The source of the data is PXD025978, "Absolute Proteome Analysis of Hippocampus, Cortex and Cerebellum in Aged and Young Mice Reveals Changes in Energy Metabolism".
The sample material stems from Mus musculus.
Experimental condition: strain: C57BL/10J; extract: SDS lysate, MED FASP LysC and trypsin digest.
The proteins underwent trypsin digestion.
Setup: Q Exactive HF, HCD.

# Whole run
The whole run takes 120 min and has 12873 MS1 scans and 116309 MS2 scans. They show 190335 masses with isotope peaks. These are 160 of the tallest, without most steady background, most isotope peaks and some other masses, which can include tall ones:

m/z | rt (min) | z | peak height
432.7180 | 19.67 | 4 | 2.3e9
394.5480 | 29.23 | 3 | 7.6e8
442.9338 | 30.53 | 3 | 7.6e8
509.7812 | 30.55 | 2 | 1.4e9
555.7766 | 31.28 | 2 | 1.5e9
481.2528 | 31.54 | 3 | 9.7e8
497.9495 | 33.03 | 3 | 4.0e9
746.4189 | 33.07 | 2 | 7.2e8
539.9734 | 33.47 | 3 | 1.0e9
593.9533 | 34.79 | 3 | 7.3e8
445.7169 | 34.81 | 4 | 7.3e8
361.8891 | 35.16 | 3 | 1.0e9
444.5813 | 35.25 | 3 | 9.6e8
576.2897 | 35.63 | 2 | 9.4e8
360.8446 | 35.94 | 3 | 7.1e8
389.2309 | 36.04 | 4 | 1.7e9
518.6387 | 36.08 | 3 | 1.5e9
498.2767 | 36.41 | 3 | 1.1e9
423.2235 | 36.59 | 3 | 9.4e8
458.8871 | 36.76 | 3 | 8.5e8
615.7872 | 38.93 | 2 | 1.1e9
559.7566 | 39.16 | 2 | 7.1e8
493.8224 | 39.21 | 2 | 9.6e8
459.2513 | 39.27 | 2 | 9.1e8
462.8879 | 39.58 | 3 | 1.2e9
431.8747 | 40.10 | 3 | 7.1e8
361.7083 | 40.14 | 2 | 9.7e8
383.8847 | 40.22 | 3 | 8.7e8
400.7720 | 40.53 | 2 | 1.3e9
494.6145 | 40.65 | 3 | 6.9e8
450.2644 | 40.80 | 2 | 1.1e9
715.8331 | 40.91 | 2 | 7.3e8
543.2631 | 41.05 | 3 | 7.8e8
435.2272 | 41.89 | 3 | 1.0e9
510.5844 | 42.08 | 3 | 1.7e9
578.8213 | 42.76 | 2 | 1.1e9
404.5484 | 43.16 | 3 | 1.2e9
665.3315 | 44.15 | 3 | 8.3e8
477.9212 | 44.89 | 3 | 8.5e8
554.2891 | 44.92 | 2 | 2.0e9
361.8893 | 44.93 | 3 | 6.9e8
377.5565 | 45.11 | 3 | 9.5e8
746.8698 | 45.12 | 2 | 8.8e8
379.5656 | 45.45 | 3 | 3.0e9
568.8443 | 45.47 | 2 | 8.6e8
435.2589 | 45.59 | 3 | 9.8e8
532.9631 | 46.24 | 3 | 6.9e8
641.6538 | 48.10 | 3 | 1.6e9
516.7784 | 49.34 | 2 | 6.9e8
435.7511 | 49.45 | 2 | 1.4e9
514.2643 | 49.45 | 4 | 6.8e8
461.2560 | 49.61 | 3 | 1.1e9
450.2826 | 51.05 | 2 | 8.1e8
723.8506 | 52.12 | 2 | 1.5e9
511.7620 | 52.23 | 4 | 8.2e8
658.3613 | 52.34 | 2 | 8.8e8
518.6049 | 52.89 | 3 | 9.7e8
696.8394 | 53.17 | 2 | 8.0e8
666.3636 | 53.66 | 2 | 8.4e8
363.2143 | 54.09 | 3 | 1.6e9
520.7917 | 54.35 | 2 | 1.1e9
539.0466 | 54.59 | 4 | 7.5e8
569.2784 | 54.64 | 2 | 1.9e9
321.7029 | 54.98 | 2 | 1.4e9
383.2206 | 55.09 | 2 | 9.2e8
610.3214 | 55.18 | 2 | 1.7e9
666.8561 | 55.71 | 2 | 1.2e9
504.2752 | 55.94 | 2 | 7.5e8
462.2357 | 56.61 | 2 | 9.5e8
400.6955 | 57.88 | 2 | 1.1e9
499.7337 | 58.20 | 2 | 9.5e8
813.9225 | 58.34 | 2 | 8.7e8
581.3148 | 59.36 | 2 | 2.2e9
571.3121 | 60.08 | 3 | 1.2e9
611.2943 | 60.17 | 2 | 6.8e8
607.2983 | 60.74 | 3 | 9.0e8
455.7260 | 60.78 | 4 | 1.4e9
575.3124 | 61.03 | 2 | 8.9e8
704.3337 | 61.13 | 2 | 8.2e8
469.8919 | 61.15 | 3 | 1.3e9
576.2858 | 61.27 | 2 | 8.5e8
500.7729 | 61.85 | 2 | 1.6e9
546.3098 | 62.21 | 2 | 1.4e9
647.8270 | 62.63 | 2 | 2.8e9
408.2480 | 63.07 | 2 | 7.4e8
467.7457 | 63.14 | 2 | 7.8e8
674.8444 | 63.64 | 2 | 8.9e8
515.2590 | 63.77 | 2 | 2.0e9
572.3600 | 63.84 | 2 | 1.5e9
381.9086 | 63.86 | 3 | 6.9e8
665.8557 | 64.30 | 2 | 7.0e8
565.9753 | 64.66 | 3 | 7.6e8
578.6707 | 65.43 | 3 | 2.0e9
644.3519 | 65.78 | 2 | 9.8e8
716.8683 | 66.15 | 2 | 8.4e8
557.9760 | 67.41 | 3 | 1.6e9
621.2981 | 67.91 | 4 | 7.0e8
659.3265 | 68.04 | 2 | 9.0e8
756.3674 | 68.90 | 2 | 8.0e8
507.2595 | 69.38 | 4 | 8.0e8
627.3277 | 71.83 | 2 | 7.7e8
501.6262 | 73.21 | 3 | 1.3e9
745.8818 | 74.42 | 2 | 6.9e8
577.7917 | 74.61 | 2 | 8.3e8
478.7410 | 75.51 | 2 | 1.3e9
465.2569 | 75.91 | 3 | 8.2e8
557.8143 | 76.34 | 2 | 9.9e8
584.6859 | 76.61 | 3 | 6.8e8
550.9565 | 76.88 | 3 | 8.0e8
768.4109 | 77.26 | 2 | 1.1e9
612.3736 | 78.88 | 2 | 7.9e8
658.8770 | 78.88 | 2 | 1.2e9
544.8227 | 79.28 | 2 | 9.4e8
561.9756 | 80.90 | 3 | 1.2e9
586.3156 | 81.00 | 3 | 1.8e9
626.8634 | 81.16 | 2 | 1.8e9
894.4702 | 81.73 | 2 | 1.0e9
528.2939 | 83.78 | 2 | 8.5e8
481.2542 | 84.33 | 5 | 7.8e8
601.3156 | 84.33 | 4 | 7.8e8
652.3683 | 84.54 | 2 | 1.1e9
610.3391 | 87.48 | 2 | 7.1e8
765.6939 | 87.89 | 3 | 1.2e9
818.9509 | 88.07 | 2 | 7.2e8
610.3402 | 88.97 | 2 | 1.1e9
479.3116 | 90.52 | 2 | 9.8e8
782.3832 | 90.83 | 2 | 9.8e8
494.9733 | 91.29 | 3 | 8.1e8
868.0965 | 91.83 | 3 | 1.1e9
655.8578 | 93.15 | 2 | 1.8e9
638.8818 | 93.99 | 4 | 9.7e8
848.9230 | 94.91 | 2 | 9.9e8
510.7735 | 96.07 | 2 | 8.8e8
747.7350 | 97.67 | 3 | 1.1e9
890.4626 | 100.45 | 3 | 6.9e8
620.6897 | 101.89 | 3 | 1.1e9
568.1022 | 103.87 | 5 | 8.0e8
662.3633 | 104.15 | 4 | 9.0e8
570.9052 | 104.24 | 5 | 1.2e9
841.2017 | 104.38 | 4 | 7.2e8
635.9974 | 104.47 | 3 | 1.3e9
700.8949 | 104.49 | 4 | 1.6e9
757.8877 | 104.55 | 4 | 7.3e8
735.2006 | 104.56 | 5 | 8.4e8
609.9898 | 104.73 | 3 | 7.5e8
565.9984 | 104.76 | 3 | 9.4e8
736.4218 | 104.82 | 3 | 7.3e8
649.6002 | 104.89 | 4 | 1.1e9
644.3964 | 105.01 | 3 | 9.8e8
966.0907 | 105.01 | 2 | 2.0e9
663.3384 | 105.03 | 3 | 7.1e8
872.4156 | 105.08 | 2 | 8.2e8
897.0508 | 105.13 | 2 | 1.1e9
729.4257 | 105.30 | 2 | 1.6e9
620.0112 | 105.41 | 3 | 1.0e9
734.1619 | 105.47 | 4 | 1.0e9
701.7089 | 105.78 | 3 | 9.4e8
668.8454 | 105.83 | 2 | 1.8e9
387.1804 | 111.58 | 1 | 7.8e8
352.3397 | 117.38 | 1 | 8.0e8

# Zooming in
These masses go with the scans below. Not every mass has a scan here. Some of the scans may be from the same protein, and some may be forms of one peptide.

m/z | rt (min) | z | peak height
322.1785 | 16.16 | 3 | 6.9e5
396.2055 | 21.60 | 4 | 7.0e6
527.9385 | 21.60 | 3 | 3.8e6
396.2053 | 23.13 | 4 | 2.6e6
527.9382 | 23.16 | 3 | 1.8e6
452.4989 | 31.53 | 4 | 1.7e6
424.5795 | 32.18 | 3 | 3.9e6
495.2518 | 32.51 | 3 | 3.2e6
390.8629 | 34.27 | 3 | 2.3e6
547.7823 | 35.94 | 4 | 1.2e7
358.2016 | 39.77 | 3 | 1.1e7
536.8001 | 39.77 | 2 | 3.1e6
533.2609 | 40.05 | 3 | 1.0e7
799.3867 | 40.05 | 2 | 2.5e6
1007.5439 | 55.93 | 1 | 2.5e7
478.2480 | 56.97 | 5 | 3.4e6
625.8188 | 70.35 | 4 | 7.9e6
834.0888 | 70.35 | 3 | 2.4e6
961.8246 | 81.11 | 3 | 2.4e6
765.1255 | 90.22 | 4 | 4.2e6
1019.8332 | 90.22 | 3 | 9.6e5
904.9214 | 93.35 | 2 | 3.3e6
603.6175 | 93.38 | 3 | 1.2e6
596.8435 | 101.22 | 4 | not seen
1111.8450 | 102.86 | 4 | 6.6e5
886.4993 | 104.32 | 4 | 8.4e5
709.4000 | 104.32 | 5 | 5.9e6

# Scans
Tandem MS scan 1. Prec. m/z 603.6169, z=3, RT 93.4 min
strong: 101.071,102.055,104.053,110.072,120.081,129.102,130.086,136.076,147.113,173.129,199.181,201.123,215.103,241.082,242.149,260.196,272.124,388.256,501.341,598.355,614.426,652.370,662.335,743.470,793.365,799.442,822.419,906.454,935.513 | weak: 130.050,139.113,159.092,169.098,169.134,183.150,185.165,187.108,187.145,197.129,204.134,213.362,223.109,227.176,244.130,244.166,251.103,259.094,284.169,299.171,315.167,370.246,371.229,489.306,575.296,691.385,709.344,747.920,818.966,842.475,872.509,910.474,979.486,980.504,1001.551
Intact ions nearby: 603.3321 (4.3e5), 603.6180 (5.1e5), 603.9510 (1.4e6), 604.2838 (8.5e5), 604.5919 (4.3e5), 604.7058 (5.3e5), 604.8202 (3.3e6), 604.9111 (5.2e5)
Labelled peaks: 147.11 -> y1+, 260.20 -> y2+, 388.26 -> y3+, 501.34 -> y4+, 614.43 -> y5+, 743.47 -> y6+, 872.51 -> y7+, 1001.55 -> y8+, 215.10 -> b2+, 129.10 -> y1-H2O+, 130.09 -> y1-NH3+, 370.25 -> y3-H2O+, 371.23 -> y3-NH3+, 187.11 -> a2+, 101.07 -> immonium Q, 102.06 -> immonium E, 104.05 -> immonium M
Possible sequences:
  VDMTCEEEEELLQLK	99%

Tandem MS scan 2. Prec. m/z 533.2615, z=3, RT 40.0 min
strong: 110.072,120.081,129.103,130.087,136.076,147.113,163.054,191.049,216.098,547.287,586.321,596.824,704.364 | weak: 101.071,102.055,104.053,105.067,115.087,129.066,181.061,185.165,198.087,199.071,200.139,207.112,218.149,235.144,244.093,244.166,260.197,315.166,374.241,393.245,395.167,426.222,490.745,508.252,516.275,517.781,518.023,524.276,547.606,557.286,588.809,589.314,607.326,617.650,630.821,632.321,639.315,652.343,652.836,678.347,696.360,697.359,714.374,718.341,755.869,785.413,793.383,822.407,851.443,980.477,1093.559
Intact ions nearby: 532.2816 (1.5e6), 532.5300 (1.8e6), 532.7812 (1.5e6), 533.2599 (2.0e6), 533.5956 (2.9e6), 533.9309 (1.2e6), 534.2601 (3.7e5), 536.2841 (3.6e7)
Labelled peaks: 147.11 -> y1+, 260.20 -> y2+, 374.24 -> y3+, 586.32 -> y5+, 714.37 -> y6+, 851.44 -> y7+, 426.22 -> y7++, 980.48 -> y8+, 490.75 -> y8++, 1093.56 -> y9+, 547.29 -> y9++, 596.82 -> y10++, 704.36 -> y12++, 755.87 -> y13++, 191.05 -> b2+, 129.10 -> y1-H2O+, 130.09 -> y1-NH3+, 696.36 -> y6-H2O+, 697.36 -> y6-NH3+, 652.34 -> y11-NH3++, 163.05 -> a2+, 198.09 -> int. SQ-H2O, 216.10 -> int. SQ, 315.17 -> int. SQV, 395.17 -> int. EHQ, 508.25 -> int. LEHQ, 101.07 -> immonium Q, 102.06 -> immonium E, 110.07 -> immonium H
Possible sequences:
  SCSQVLEHQPDNIK	99%

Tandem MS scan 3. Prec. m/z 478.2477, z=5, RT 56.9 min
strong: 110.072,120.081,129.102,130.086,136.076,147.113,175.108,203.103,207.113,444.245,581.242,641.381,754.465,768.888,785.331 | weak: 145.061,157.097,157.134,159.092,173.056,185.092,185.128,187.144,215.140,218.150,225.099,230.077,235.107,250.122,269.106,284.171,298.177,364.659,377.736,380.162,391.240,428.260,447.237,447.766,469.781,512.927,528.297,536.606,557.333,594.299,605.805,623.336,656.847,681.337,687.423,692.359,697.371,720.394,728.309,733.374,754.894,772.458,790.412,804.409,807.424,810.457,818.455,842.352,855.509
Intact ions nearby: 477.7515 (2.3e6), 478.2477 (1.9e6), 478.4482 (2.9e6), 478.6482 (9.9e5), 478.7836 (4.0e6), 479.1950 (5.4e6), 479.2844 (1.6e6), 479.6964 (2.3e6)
Labelled peaks: 147.11 -> y1+, 284.17 -> y2+, 447.24 -> y3+, 594.30 -> y4+, 681.34 -> y5+, 225.10 -> b2+, 733.37 -> b12++, 768.89 -> b13++, 512.93 -> b13+++, 804.41 -> b14++, 536.61 -> b14+++, 129.10 -> y1-H2O+, 130.09 -> y1-NH3+, 110.07 -> immonium H, 120.08 -> immonium F, 136.08 -> immonium Y
Possible sequences:
  SHHSLDRRELSFAAVSFYHK	90%

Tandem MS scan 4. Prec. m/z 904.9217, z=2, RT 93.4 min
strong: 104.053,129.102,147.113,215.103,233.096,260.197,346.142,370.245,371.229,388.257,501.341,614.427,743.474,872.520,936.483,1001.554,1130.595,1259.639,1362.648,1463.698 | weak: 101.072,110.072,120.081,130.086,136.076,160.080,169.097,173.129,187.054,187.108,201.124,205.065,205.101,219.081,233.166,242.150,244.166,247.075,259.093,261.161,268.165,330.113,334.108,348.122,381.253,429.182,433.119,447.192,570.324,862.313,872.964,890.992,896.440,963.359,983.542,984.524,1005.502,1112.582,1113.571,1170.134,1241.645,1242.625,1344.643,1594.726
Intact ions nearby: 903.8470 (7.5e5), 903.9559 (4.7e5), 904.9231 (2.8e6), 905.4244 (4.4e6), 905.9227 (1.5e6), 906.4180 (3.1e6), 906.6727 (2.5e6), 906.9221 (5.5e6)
Same neutral mass as scan 1, at another charge and at about the same time. Shared peaks include that scan's b2+, y1+, y2+, y3+, y4+, y5+, y6+ and y8+.
Labelled peaks: 147.11 -> y1+, 260.20 -> y2+, 388.26 -> y3+, 501.34 -> y4+, 614.43 -> y5+, 743.47 -> y6+, 1001.55 -> y8+, 1130.60 -> y9+, 1259.64 -> y10+, 1362.65 -> y11+, 1463.70 -> y12+, 1594.73 -> y13+, 215.10 -> b2+, 346.14 -> b3+, 447.19 -> b4+, 129.10 -> y1-H2O+, 130.09 -> y1-NH3+, 370.25 -> y3-H2O+, 371.23 -> y3-NH3+, 983.54 -> y8-H2O+, 984.52 -> y8-NH3+, 1112.58 -> y9-H2O+, 1113.57 -> y9-NH3+, 1344.64 -> y11-H2O+, 429.18 -> b4-H2O+, 187.11 -> a2+, 187.05 -> int. TC-H2O, 205.07 -> int. TC, 205.10 -> int. MT-CO, 219.08 -> int. DM-CO, 233.10 -> int. MT, 242.15 -> int. LQ, 247.08 -> int. DM, 259.09 -> int. EE, 330.11 -> int. DMT-H2O, 334.11 -> int. TCE, 348.12 -> int. DMT, 101.07 -> immonium Q, 104.05 -> immonium M
Possible sequences:
  VDMTCEEEEELLQLK	99%

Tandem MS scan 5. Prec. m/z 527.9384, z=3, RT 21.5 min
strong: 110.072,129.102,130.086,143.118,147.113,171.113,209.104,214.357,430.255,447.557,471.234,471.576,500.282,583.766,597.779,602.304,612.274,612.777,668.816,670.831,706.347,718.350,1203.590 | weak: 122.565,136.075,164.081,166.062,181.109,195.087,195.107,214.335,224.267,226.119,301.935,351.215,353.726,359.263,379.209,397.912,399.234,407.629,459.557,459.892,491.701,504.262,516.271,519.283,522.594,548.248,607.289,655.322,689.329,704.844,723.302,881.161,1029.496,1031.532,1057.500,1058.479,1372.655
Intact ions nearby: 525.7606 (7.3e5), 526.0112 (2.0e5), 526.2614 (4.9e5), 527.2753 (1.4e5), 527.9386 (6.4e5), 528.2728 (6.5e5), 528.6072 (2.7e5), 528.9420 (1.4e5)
Labelled peaks: 147.11 -> y1+, 359.26 -> y3+, 430.26 -> y7++, 1031.53 -> y9+, 516.27 -> y9++, 1203.59 -> y11+, 602.30 -> y11++, 670.83 -> y12++, 447.56 -> y12+++, 706.35 -> y13++, 471.23 -> y13+++, 504.26 -> y14+++, 171.11 -> b2+, 379.21 -> b4+, 723.30 -> b8+, 612.27 -> b12++, 668.82 -> b13++, 718.35 -> b14++, 129.10 -> y1-H2O+, 130.09 -> y1-NH3+, 143.12 -> a2+, 351.22 -> a4+, 181.11 -> int. AH-CO, 195.09 -> int. HG, 209.10 -> int. AH, 110.07 -> immonium H, 612.78 -> b12++ 13C
Possible sequences:
  AVAHGDGDTQRDLVK	99%

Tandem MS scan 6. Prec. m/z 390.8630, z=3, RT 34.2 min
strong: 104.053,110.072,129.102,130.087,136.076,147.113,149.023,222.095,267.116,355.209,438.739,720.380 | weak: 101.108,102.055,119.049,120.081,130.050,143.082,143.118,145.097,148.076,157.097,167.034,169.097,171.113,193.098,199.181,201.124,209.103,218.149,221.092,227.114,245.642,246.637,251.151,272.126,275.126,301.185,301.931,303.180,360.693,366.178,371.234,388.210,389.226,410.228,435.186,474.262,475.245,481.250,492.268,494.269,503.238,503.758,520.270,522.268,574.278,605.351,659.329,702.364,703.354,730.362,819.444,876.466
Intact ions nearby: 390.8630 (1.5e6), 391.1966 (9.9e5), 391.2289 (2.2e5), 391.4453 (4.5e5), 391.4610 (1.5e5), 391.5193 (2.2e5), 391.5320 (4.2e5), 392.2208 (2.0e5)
Labelled peaks: none
Possible sequences: unknown

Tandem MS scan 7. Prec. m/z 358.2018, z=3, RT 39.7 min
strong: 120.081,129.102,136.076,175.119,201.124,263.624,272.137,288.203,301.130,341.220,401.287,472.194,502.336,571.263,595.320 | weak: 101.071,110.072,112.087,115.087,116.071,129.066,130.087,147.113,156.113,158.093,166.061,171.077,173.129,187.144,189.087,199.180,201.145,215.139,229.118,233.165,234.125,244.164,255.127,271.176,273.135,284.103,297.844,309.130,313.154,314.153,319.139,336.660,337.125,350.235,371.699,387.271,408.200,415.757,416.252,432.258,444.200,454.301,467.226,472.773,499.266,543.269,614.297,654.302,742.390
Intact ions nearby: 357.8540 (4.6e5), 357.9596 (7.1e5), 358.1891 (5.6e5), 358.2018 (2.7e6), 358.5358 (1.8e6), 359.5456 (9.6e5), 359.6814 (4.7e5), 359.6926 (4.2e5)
Labelled peaks: 175.12 -> y1+, 288.20 -> y2+, 401.29 -> y3+, 201.15 -> y3++, 502.34 -> y4+, 301.13 -> b2+, 472.19 -> b4+, 571.26 -> b5+, 336.66 -> b6++, 158.09 -> y1-NH3+, 271.18 -> y2-NH3+, 654.30 -> b6-H2O+, 273.14 -> a2+, 444.20 -> a4+, 543.27 -> a5+, 173.13 -> int. VT-CO, 187.14 -> int. TL-CO, 201.12 -> int. VT, 215.14 -> int. TL, 309.13 -> int. HGN, 408.20 -> int. HGNV, 110.07 -> immonium H, 112.09 -> immonium R-NH3, 136.08 -> immonium Y
Possible sequences:
  YHGNVTLLR	99%

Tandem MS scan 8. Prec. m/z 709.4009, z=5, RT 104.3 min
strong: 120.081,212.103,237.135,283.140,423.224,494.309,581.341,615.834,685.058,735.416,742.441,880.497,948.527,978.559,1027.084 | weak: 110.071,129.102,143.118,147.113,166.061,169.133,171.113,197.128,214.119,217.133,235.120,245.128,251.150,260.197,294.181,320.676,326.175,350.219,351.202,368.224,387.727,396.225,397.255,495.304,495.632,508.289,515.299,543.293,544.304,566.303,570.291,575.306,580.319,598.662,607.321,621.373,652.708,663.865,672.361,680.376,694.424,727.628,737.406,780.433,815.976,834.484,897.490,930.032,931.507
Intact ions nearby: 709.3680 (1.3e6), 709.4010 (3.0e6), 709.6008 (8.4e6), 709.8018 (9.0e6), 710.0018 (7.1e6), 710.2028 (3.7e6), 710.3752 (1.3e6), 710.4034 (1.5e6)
Labelled peaks: 147.11 -> y1+, 260.20 -> y2+, 397.26 -> y3+, 494.31 -> y4+, 581.34 -> y5+, 694.42 -> y6+, 742.44 -> y14++, 815.98 -> y15++, 880.50 -> y16++, 930.03 -> y17++, 978.56 -> y18++, 652.71 -> y18+++, 1027.08 -> y19++, 685.06 -> y19+++, 237.14 -> b2+, 350.22 -> b3+, 508.29 -> b5+, 621.37 -> b6+, 735.42 -> b7+, 834.48 -> b8+, 948.53 -> b9+, 580.32 -> b11++, 615.83 -> b12++, 129.10 -> y1-H2O+, 217.13 -> b4-H2O++, 931.51 -> b9-NH3+, 607.32 -> b12-NH3++, 663.87 -> b13-NH3++, 143.12 -> int. GI-CO, 169.13 -> int. PV-CO, 171.11 -> int. GI, 197.13 -> int. PV, 212.10 -> int. NP, 214.12 -> int. NV, 235.12 -> int. PH, 245.13 -> int. FP, 251.15 -> int. HL, 283.14 -> int. PNA, 294.18 -> int. PPV, 396.23 -> int. PNAL, 423.22 -> int. PPVE, 543.29 -> int. PNALF, 570.29 -> int. PPVEF, 110.07 -> immonium H, 120.08 -> immonium F
Possible sequences:
  VHLTGINVNPNALFPPVEFPAPRGTPLISPHIK	99%

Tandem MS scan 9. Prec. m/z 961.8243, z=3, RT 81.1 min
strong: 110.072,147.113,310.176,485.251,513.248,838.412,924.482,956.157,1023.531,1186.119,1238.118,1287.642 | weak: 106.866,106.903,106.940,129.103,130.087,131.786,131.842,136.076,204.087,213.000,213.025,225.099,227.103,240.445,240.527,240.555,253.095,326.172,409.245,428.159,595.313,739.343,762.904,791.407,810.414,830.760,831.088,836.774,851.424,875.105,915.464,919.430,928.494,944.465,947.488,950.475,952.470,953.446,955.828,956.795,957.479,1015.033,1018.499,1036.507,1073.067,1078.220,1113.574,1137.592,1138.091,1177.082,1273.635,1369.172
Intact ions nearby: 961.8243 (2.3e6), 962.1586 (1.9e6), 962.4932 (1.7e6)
Labelled peaks: 147.11 -> y1+, 310.18 -> y2+, 409.25 -> y3+, 595.31 -> y5+, 762.90 -> y14++, 924.48 -> y17++, 1023.53 -> y19++, 1073.07 -> y20++, 1137.59 -> y21++, 1186.12 -> y22++, 875.11 -> y24+++, 513.25 -> b4+, 739.34 -> b6+, 838.41 -> b7+, 1036.51 -> b9+, 1238.12 -> b23++, 1287.64 -> b24++, 1369.17 -> b25++, 129.10 -> y1-H2O+, 130.09 -> y1-NH3+, 915.46 -> y17-H2O++, 1015.03 -> y19-NH3++, 1018.50 -> b9-H2O+, 485.25 -> a4+, 810.41 -> a7+, 955.83 -> p-H2O+++, 956.16 -> p-NH3+++, 225.10 -> int. DH-CO, 227.10 -> int. PE, 253.10 -> int. DH, 326.17 -> int. PEV, 110.07 -> immonium H, 136.08 -> immonium Y, 1138.09 -> y21++ 13C
Possible sequences:
  LFDHPEVPTPPESASVSRLTQGEVYK	90%

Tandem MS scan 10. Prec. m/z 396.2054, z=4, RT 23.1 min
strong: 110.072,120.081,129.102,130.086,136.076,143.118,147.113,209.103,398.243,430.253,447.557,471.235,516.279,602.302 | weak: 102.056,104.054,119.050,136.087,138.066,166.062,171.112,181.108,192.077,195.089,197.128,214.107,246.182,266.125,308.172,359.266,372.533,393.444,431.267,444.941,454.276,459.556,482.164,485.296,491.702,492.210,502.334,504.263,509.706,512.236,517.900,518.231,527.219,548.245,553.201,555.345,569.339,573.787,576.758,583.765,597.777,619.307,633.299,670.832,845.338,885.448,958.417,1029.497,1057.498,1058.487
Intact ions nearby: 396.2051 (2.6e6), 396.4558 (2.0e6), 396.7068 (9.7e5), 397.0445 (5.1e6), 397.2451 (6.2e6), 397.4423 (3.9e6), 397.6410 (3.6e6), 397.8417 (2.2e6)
The same neutral mass as scan 5, at another charge, but 2 min later. The peaks in common include that scan's y3+, y7++, y9++, y11++, y12++, y12+++, y13+++ and y14+++.
Labelled peaks: 147.11 -> y1+, 246.18 -> y2+, 359.27 -> y3+, 430.25 -> y7++, 516.28 -> y9++, 573.79 -> y10++, 602.30 -> y11++, 670.83 -> y12++, 447.56 -> y12+++, 471.24 -> y13+++, 504.26 -> y14+++, 171.11 -> b2+, 129.10 -> y1-H2O+, 130.09 -> y1-NH3+, 143.12 -> a2+, 181.11 -> int. AH-CO, 195.09 -> int. HG, 209.10 -> int. AH, 266.13 -> int. AHG, 308.17 -> int. VAH, 110.07 -> immonium H
Possible sequences:
  AVAHGDGDTQRDLVK	99%

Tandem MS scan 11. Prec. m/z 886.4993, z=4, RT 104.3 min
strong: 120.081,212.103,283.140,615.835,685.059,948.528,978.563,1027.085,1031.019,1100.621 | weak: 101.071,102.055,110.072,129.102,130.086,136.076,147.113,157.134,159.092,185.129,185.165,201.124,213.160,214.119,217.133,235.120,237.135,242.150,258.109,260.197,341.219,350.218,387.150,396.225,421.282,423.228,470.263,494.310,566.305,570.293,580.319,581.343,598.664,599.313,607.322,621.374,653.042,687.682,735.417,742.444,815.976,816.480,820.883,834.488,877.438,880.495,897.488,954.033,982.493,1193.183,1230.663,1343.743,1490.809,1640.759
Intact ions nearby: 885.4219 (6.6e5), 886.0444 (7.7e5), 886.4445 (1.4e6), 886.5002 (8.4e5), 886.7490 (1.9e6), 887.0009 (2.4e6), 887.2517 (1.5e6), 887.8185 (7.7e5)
Same neutral mass as scan 8, in a different charge state and at about the same time. Recurring here: that scan's y4+, y5+, y14++, y15++, y16++, y18++, y19++ and y19+++.
Labelled peaks: 147.11 -> y1+, 260.20 -> y2+, 494.31 -> y4+, 581.34 -> y5+, 742.44 -> y14++, 815.98 -> y15++, 880.50 -> y16++, 978.56 -> y18++, 1027.09 -> y19++, 685.06 -> y19+++, 1100.62 -> y20++, 237.14 -> b2+, 350.22 -> b3+, 621.37 -> b6+, 735.42 -> b7+, 834.49 -> b8+, 948.53 -> b9+, 580.32 -> b11++, 1230.66 -> b12+, 615.84 -> b12++, 1343.74 -> b13+, 1490.81 -> b14+, 129.10 -> y1-H2O+, 130.09 -> y1-NH3+, 217.13 -> b4-H2O++, 816.48 -> b8-H2O+, 607.32 -> b12-NH3++, 157.13 -> int. AL-CO, 185.13 -> int. AL, 201.12 -> int. IS, 212.10 -> int. NP, 214.12 -> int. NV, 235.12 -> int. PH, 283.14 -> int. PNA, 396.23 -> int. PNAL, 570.29 -> int. PPVEF, 102.06 -> immonium E, 110.07 -> immonium H, 120.08 -> immonium F
Possible sequences:
  VHLTGINVNPNALFPPVEFPAPRGTPLISPHIK	99%

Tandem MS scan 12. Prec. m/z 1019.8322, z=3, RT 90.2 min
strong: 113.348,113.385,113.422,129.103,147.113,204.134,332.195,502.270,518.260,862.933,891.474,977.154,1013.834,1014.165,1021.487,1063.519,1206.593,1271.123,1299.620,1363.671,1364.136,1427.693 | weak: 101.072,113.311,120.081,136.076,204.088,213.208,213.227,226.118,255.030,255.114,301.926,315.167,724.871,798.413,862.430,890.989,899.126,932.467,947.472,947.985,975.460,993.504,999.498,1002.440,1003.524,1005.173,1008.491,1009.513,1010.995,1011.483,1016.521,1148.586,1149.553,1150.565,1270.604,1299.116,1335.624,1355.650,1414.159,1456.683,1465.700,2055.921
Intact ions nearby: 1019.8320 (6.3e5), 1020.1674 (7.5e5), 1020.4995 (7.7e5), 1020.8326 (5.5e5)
Labelled peaks: 147.11 -> y1+, 204.13 -> y2+, 332.20 -> y3+, 518.26 -> y5+, 932.47 -> y9+, 1003.52 -> b8+, 502.27 -> b8++, 724.87 -> b12++, 798.41 -> b13++, 862.43 -> b14++, 947.47 -> b16++, 1063.52 -> b18++, 1149.55 -> b20++, 1270.60 -> b22++, 1299.12 -> b23++, 1363.67 -> b24++, 1427.69 -> b25++, 129.10 -> y1-H2O+, 315.17 -> y3-NH3+, 1148.59 -> b9-H2O+, 1206.59 -> b10-NH3+, 1013.83 -> p-H2O+++, 1014.17 -> p-NH3+++, 226.12 -> int. PQ, 101.07 -> immonium Q, 120.08 -> immonium F, 136.08 -> immonium Y, 862.93 -> b14++ 13C
Possible sequences:
  ELRLRGYDYGPQFQGICEATLEGEQGK	90%

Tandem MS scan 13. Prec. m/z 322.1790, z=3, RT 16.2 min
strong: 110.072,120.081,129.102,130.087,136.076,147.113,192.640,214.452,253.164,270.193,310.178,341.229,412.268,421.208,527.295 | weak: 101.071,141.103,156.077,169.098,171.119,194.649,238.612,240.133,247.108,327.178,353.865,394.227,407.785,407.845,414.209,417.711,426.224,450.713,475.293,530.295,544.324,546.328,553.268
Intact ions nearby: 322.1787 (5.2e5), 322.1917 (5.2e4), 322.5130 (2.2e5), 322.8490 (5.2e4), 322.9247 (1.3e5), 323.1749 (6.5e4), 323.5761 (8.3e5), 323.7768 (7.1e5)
Labelled peaks: 147.11 -> y1+, 310.18 -> y2+, 553.27 -> y4+, 426.22 -> y7++, 270.19 -> b2+, 341.23 -> b3+, 171.12 -> b3++, 412.27 -> b4+, 527.30 -> b5+, 129.10 -> y1-H2O+, 130.09 -> y1-NH3+, 421.21 -> y3-NH3+, 417.71 -> y7-NH3++, 253.16 -> b2-NH3+, 414.21 -> int. RAAD, 101.07 -> immonium Q, 136.08 -> immonium Y
Possible sequences:
  LRAADQYK	99%

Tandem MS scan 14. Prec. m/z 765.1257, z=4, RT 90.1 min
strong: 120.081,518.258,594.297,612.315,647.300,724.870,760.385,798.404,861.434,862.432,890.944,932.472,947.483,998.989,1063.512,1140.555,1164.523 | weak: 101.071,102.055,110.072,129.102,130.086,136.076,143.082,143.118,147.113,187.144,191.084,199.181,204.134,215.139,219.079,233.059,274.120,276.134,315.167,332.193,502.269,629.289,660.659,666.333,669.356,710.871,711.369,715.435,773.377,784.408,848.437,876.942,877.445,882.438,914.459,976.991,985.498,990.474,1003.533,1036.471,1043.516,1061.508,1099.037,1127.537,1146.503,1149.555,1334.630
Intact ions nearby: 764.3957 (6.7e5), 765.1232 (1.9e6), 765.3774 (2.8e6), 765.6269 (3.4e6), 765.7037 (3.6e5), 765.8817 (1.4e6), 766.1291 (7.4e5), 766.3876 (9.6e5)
Same neutral mass as scan 12, at another charge and at about the same time. Shared peaks include scan 12's b16++, b18++, b20++, y1+, y2+, y3+, y5+ and y9+.
Labelled peaks: 147.11 -> y1+, 204.13 -> y2+, 332.19 -> y3+, 518.26 -> y5+, 647.30 -> y6+, 760.39 -> y7+, 861.43 -> y8+, 932.47 -> y9+, 1061.51 -> y10+, 1164.52 -> y11+, 1334.63 -> y13+, 1003.53 -> b8+, 502.27 -> b8++, 612.32 -> b10++, 724.87 -> b12++, 798.40 -> b13++, 862.43 -> b14++, 890.94 -> b15++, 594.30 -> b15+++, 947.48 -> b16++, 998.99 -> b17++, 666.33 -> b17+++, 1063.51 -> b18++, 1099.04 -> b19++, 1149.56 -> b20++, 129.10 -> y1-H2O+, 130.09 -> y1-NH3+, 315.17 -> y3-NH3+, 629.29 -> y6-H2O+, 914.46 -> y9-H2O+, 1146.50 -> y11-H2O+, 882.44 -> b15-NH3++, 990.47 -> b17-NH3++, 1140.56 -> b20-H2O++, 102.06 -> a1+, 215.14 -> a2+, 233.06 -> int. CE, 274.12 -> int. GIC, 276.13 -> int. QF, 101.07 -> immonium Q, 120.08 -> immonium F, 136.08 -> immonium Y
Possible sequences:
  ELRLRGYDYGPQFQGICEATLEGEQGK	99%

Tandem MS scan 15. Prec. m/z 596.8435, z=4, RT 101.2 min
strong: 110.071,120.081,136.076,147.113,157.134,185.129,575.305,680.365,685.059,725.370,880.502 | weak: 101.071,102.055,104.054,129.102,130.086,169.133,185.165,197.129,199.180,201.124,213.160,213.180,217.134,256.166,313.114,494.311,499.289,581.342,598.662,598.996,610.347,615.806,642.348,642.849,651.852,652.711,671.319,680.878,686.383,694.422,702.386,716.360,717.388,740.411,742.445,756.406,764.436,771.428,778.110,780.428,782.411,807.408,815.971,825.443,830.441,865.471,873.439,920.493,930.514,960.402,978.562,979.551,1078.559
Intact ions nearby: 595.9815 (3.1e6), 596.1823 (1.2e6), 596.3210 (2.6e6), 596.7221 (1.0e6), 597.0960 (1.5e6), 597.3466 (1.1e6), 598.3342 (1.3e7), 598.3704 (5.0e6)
Relative to scan 11, this peptide measures about 1158.62 Da lighter. Shared peaks include scan 11's y1+, y4+, y5+, y14++, y15++, y16++, y18++ and y19+++.
Labelled peaks: 147.11 -> y1+, 494.31 -> y4+, 581.34 -> y5+, 694.42 -> y6+, 742.45 -> y14++, 815.97 -> y15++, 880.50 -> y16++, 978.56 -> y18++, 652.71 -> y18+++, 685.06 -> y19+++, 185.13 -> b2+, 129.10 -> y1-H2O+, 130.09 -> y1-NH3+, 780.43 -> b15-H2O++, 157.13 -> a2+, 102.06 -> immonium E, 110.07 -> immonium H, 120.08 -> immonium F
Possible sequences:
  ALFPPVEFPAPRGTPLISPHIK	90%

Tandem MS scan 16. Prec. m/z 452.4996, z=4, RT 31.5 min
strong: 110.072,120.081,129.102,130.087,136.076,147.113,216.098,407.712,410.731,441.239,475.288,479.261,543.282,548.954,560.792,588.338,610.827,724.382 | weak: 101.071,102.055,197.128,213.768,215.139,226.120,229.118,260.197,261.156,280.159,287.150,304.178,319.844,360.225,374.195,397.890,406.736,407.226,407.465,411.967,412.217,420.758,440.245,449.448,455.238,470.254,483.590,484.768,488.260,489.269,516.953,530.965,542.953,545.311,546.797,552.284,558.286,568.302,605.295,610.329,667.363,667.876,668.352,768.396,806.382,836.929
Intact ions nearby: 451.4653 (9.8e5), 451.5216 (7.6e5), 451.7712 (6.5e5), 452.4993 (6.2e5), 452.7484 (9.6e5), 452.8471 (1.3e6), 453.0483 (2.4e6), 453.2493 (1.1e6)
Labelled peaks: 147.11 -> y1+, 261.16 -> y2+, 360.23 -> y3+, 489.27 -> y4+, 588.34 -> y5+, 410.73 -> b7++, 479.26 -> b8++, 319.84 -> b8+++, 560.79 -> b9++, 374.20 -> b9+++, 610.33 -> b10++, 407.23 -> b10+++, 440.25 -> b11+++, 724.38 -> b12++, 129.10 -> y1-H2O+, 130.09 -> y1-NH3+, 470.25 -> b8-H2O++, 552.28 -> b9-NH3++, 229.12 -> int. ID, 102.06 -> immonium E, 110.07 -> immonium H, 136.08 -> immonium Y, 610.83 -> b10++ 13C
Possible sequences:
  HRAARIDHYVVEVNK	99%

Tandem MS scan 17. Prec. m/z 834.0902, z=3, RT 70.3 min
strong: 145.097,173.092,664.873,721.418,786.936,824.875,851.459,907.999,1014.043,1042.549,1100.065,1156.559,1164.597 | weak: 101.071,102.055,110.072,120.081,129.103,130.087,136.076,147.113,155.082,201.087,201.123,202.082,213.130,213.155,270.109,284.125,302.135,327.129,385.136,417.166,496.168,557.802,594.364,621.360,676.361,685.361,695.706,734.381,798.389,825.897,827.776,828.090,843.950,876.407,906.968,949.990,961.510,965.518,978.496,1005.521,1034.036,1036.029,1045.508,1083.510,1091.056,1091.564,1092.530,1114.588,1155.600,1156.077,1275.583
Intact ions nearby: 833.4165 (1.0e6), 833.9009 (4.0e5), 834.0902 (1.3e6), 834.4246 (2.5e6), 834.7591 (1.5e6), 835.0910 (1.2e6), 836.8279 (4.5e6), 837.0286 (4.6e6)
Labelled peaks: 147.11 -> y1+, 621.36 -> y11++, 664.87 -> y12++, 721.42 -> y13++, 786.94 -> y14++, 851.46 -> y15++, 908.00 -> y16++, 965.52 -> y17++, 1014.04 -> y18++, 1042.55 -> y19++, 1100.07 -> y20++, 1164.60 -> y21++, 173.09 -> b2+, 302.14 -> b3+, 417.17 -> b4+, 129.10 -> y1-H2O+, 130.09 -> y1-NH3+, 1005.52 -> y18-NH3++, 1034.04 -> y19-NH3++, 1091.06 -> y20-H2O++, 1091.56 -> y20-NH3++, 1155.60 -> y21-H2O++, 1156.08 -> y21-NH3++, 155.08 -> b2-H2O+, 284.13 -> b3-H2O+, 145.10 -> a2+, 828.09 -> p-H2O+++, 201.09 -> int. AE, 201.12 -> int. LS, 270.11 -> int. DGP, 385.14 -> int. DGPD, 101.07 -> immonium Q, 102.06 -> immonium E
Possible sequences:
  TAEDGPDLEMLSGQERVALANRK	99%

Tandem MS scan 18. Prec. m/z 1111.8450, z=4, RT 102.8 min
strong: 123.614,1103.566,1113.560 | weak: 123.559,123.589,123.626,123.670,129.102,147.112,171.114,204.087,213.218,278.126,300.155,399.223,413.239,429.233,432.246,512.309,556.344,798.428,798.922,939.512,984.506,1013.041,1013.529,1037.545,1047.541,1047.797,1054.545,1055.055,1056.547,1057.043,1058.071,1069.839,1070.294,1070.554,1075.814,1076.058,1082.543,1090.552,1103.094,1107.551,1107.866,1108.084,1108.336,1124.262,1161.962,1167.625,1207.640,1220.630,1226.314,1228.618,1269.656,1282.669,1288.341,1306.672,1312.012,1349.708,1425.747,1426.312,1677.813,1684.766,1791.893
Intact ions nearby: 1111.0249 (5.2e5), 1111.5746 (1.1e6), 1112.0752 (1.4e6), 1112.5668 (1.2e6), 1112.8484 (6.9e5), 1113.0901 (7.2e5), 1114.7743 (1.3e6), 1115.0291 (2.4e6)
Labelled peaks: 147.11 -> y1+, 556.34 -> y5+, 1056.55 -> y18++, 171.11 -> b2+, 300.16 -> b3+, 399.22 -> b4+, 512.31 -> b5+, 798.43 -> b15++, 1103.09 -> b21++, 129.10 -> y1-H2O+, 1220.63 -> y11-NH3+, 1047.54 -> y18-H2O++, 798.92 -> b15++ 13C, 1057.04 -> y18++ 13C
Possible sequences:
  VAEVLAGEGHLYSRIPALLNTQPMLQLEYTATDRHPQALK	90%

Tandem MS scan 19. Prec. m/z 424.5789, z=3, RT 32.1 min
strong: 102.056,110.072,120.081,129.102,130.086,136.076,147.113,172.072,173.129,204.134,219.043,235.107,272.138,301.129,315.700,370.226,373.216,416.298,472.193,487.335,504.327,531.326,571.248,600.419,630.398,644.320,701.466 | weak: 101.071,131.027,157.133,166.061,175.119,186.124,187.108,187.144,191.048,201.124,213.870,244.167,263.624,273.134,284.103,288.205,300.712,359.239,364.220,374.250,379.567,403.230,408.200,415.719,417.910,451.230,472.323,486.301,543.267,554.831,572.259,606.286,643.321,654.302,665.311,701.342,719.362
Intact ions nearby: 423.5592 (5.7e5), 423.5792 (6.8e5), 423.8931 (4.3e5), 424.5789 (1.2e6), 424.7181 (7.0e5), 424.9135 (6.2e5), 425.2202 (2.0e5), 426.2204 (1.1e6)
Relative to scan 7, this peptide measures about 199.13 Da heavier. Recurring here: scan 7's b2+ and b4+. Shifted by that mass, divided by the ion's charge: scan 7's y1+ to 374.25 (y3+ here), y2+ to 487.34 (y4+ here), y3+ to 600.42 (y5+ here), y3++ to 300.71 (y5++ here), y4+ to 701.47 (y6+ here).
Labelled peaks: 147.11 -> y1+, 374.25 -> y3+, 487.34 -> y4+, 244.17 -> y4++, 600.42 -> y5+, 300.71 -> y5++, 701.47 -> y6+, 486.30 -> y9++, 554.83 -> y10++, 370.23 -> y10+++, 301.13 -> b2+, 472.19 -> b4+, 129.10 -> y1-H2O+, 130.09 -> y1-NH3+, 201.12 -> y2-NH3+, 654.30 -> b6-H2O+, 273.13 -> a2+, 408.20 -> int. HGNV, 110.07 -> immonium H, 136.08 -> immonium Y
Possible sequences:
  YHGNVTLLRAK	99%

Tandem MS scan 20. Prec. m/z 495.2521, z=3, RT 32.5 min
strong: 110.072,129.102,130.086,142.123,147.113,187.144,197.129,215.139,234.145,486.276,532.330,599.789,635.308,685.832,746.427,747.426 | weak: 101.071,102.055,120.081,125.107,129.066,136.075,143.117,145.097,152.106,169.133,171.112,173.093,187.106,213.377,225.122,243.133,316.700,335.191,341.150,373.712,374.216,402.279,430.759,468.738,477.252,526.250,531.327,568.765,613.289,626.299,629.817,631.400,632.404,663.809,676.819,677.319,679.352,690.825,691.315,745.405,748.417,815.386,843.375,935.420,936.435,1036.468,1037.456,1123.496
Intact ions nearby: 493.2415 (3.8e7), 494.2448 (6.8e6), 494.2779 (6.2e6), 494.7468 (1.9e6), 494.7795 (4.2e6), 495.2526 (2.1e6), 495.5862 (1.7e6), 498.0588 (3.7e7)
Labelled peaks: 147.11 -> y1+, 234.15 -> y2+, 335.19 -> y3+, 468.74 -> y8++, 526.25 -> y9++, 599.79 -> y10++, 635.31 -> y11++, 685.83 -> y12++, 215.14 -> b2+, 129.10 -> y1-H2O+, 130.09 -> y1-NH3+, 626.30 -> y11-H2O++, 676.82 -> y12-H2O++, 677.32 -> y12-NH3++, 197.13 -> b2-H2O+, 187.14 -> a2+, 145.10 -> int. TA-CO, 173.09 -> int. TA, 102.06 -> immonium E, 120.08 -> immonium F
Possible sequences:
  LTAFDRTNTETSK	99%

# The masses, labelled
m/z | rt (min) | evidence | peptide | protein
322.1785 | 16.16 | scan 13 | LRAADQYK | Fasn
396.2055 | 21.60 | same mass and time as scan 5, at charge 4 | AVAHGDGDTQRDLVK | Fasn
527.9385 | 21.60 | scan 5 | AVAHGDGDTQRDLVK | Fasn
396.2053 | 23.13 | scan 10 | AVAHGDGDTQRDLVK | Fasn
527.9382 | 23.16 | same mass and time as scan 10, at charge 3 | AVAHGDGDTQRDLVK | Fasn
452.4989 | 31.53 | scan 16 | HRAARIDHYVVEVNK | Rbsn
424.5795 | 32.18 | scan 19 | YHGNVTLLRAK | Fasn
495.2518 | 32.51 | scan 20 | LTAFDRTNTETSK | Rbsn
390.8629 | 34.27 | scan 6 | unassigned | -
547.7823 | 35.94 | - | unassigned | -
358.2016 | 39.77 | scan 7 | YHGNVTLLR | Fasn
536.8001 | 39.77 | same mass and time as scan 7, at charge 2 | YHGNVTLLR | Fasn
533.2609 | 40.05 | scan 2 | SCSQVLEHQPDNIK | Fkbp8
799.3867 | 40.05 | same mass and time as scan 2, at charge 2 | SCSQVLEHQPDNIK | Fkbp8
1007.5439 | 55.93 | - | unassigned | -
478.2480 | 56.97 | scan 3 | SHHSLDRRELSFAAVSFYHK | Fasn
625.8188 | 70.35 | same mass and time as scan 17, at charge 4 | TAEDGPDLEMLSGQERVALANRK | Fkbp8
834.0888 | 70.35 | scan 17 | TAEDGPDLEMLSGQERVALANRK | Fkbp8
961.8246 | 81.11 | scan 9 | LFDHPEVPTPPESASVSRLTQGEVYK | Fasn
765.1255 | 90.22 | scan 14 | ELRLRGYDYGPQFQGICEATLEGEQGK | Fasn
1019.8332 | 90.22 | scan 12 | ELRLRGYDYGPQFQGICEATLEGEQGK | Fasn
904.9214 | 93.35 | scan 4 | VDMTCEEEEELLQLK | Fkbp8
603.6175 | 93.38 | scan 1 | VDMTCEEEEELLQLK | Fkbp8
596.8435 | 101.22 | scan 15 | ALFPPVEFPAPRGTPLISPHIK | Fasn
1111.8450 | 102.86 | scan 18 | VAEVLAGEGHLYSRIPALLNTQPMLQLEYTATDRHPQALK | Fasn
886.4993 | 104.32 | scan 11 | VHLTGINVNPNALFPPVEFPAPRGTPLISPHIK | Fasn
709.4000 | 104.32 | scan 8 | VHLTGINVNPNALFPPVEFPAPRGTPLISPHIK | Fasn

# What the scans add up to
- Scans 1, 2, 4 and 17: 3 peptides of Peptidyl-prolyl cis-trans isomerase FKBP8 (Fkbp8, O35465). These scans cover residues 192-214, 247-261 and 284-297 of its 402 residues.
- Scans 3, 5, 7, 8, 9, 10, 11, 12, 13, 14, 15, 18 and 19: 10 peptides of Fatty acid synthase (Fasn, P19096). These scans cover residues 803-835, 968-1020, 1237-1276, 2109-2123, 2400-2427 and 2432-2442 of its 2504 residues.
- Scans 16 and 20: 2 peptides of Rabenosyn-5 (Rbsn, Q80Y56). These scans cover residues 108-122 and 130-142 of its 783 residues.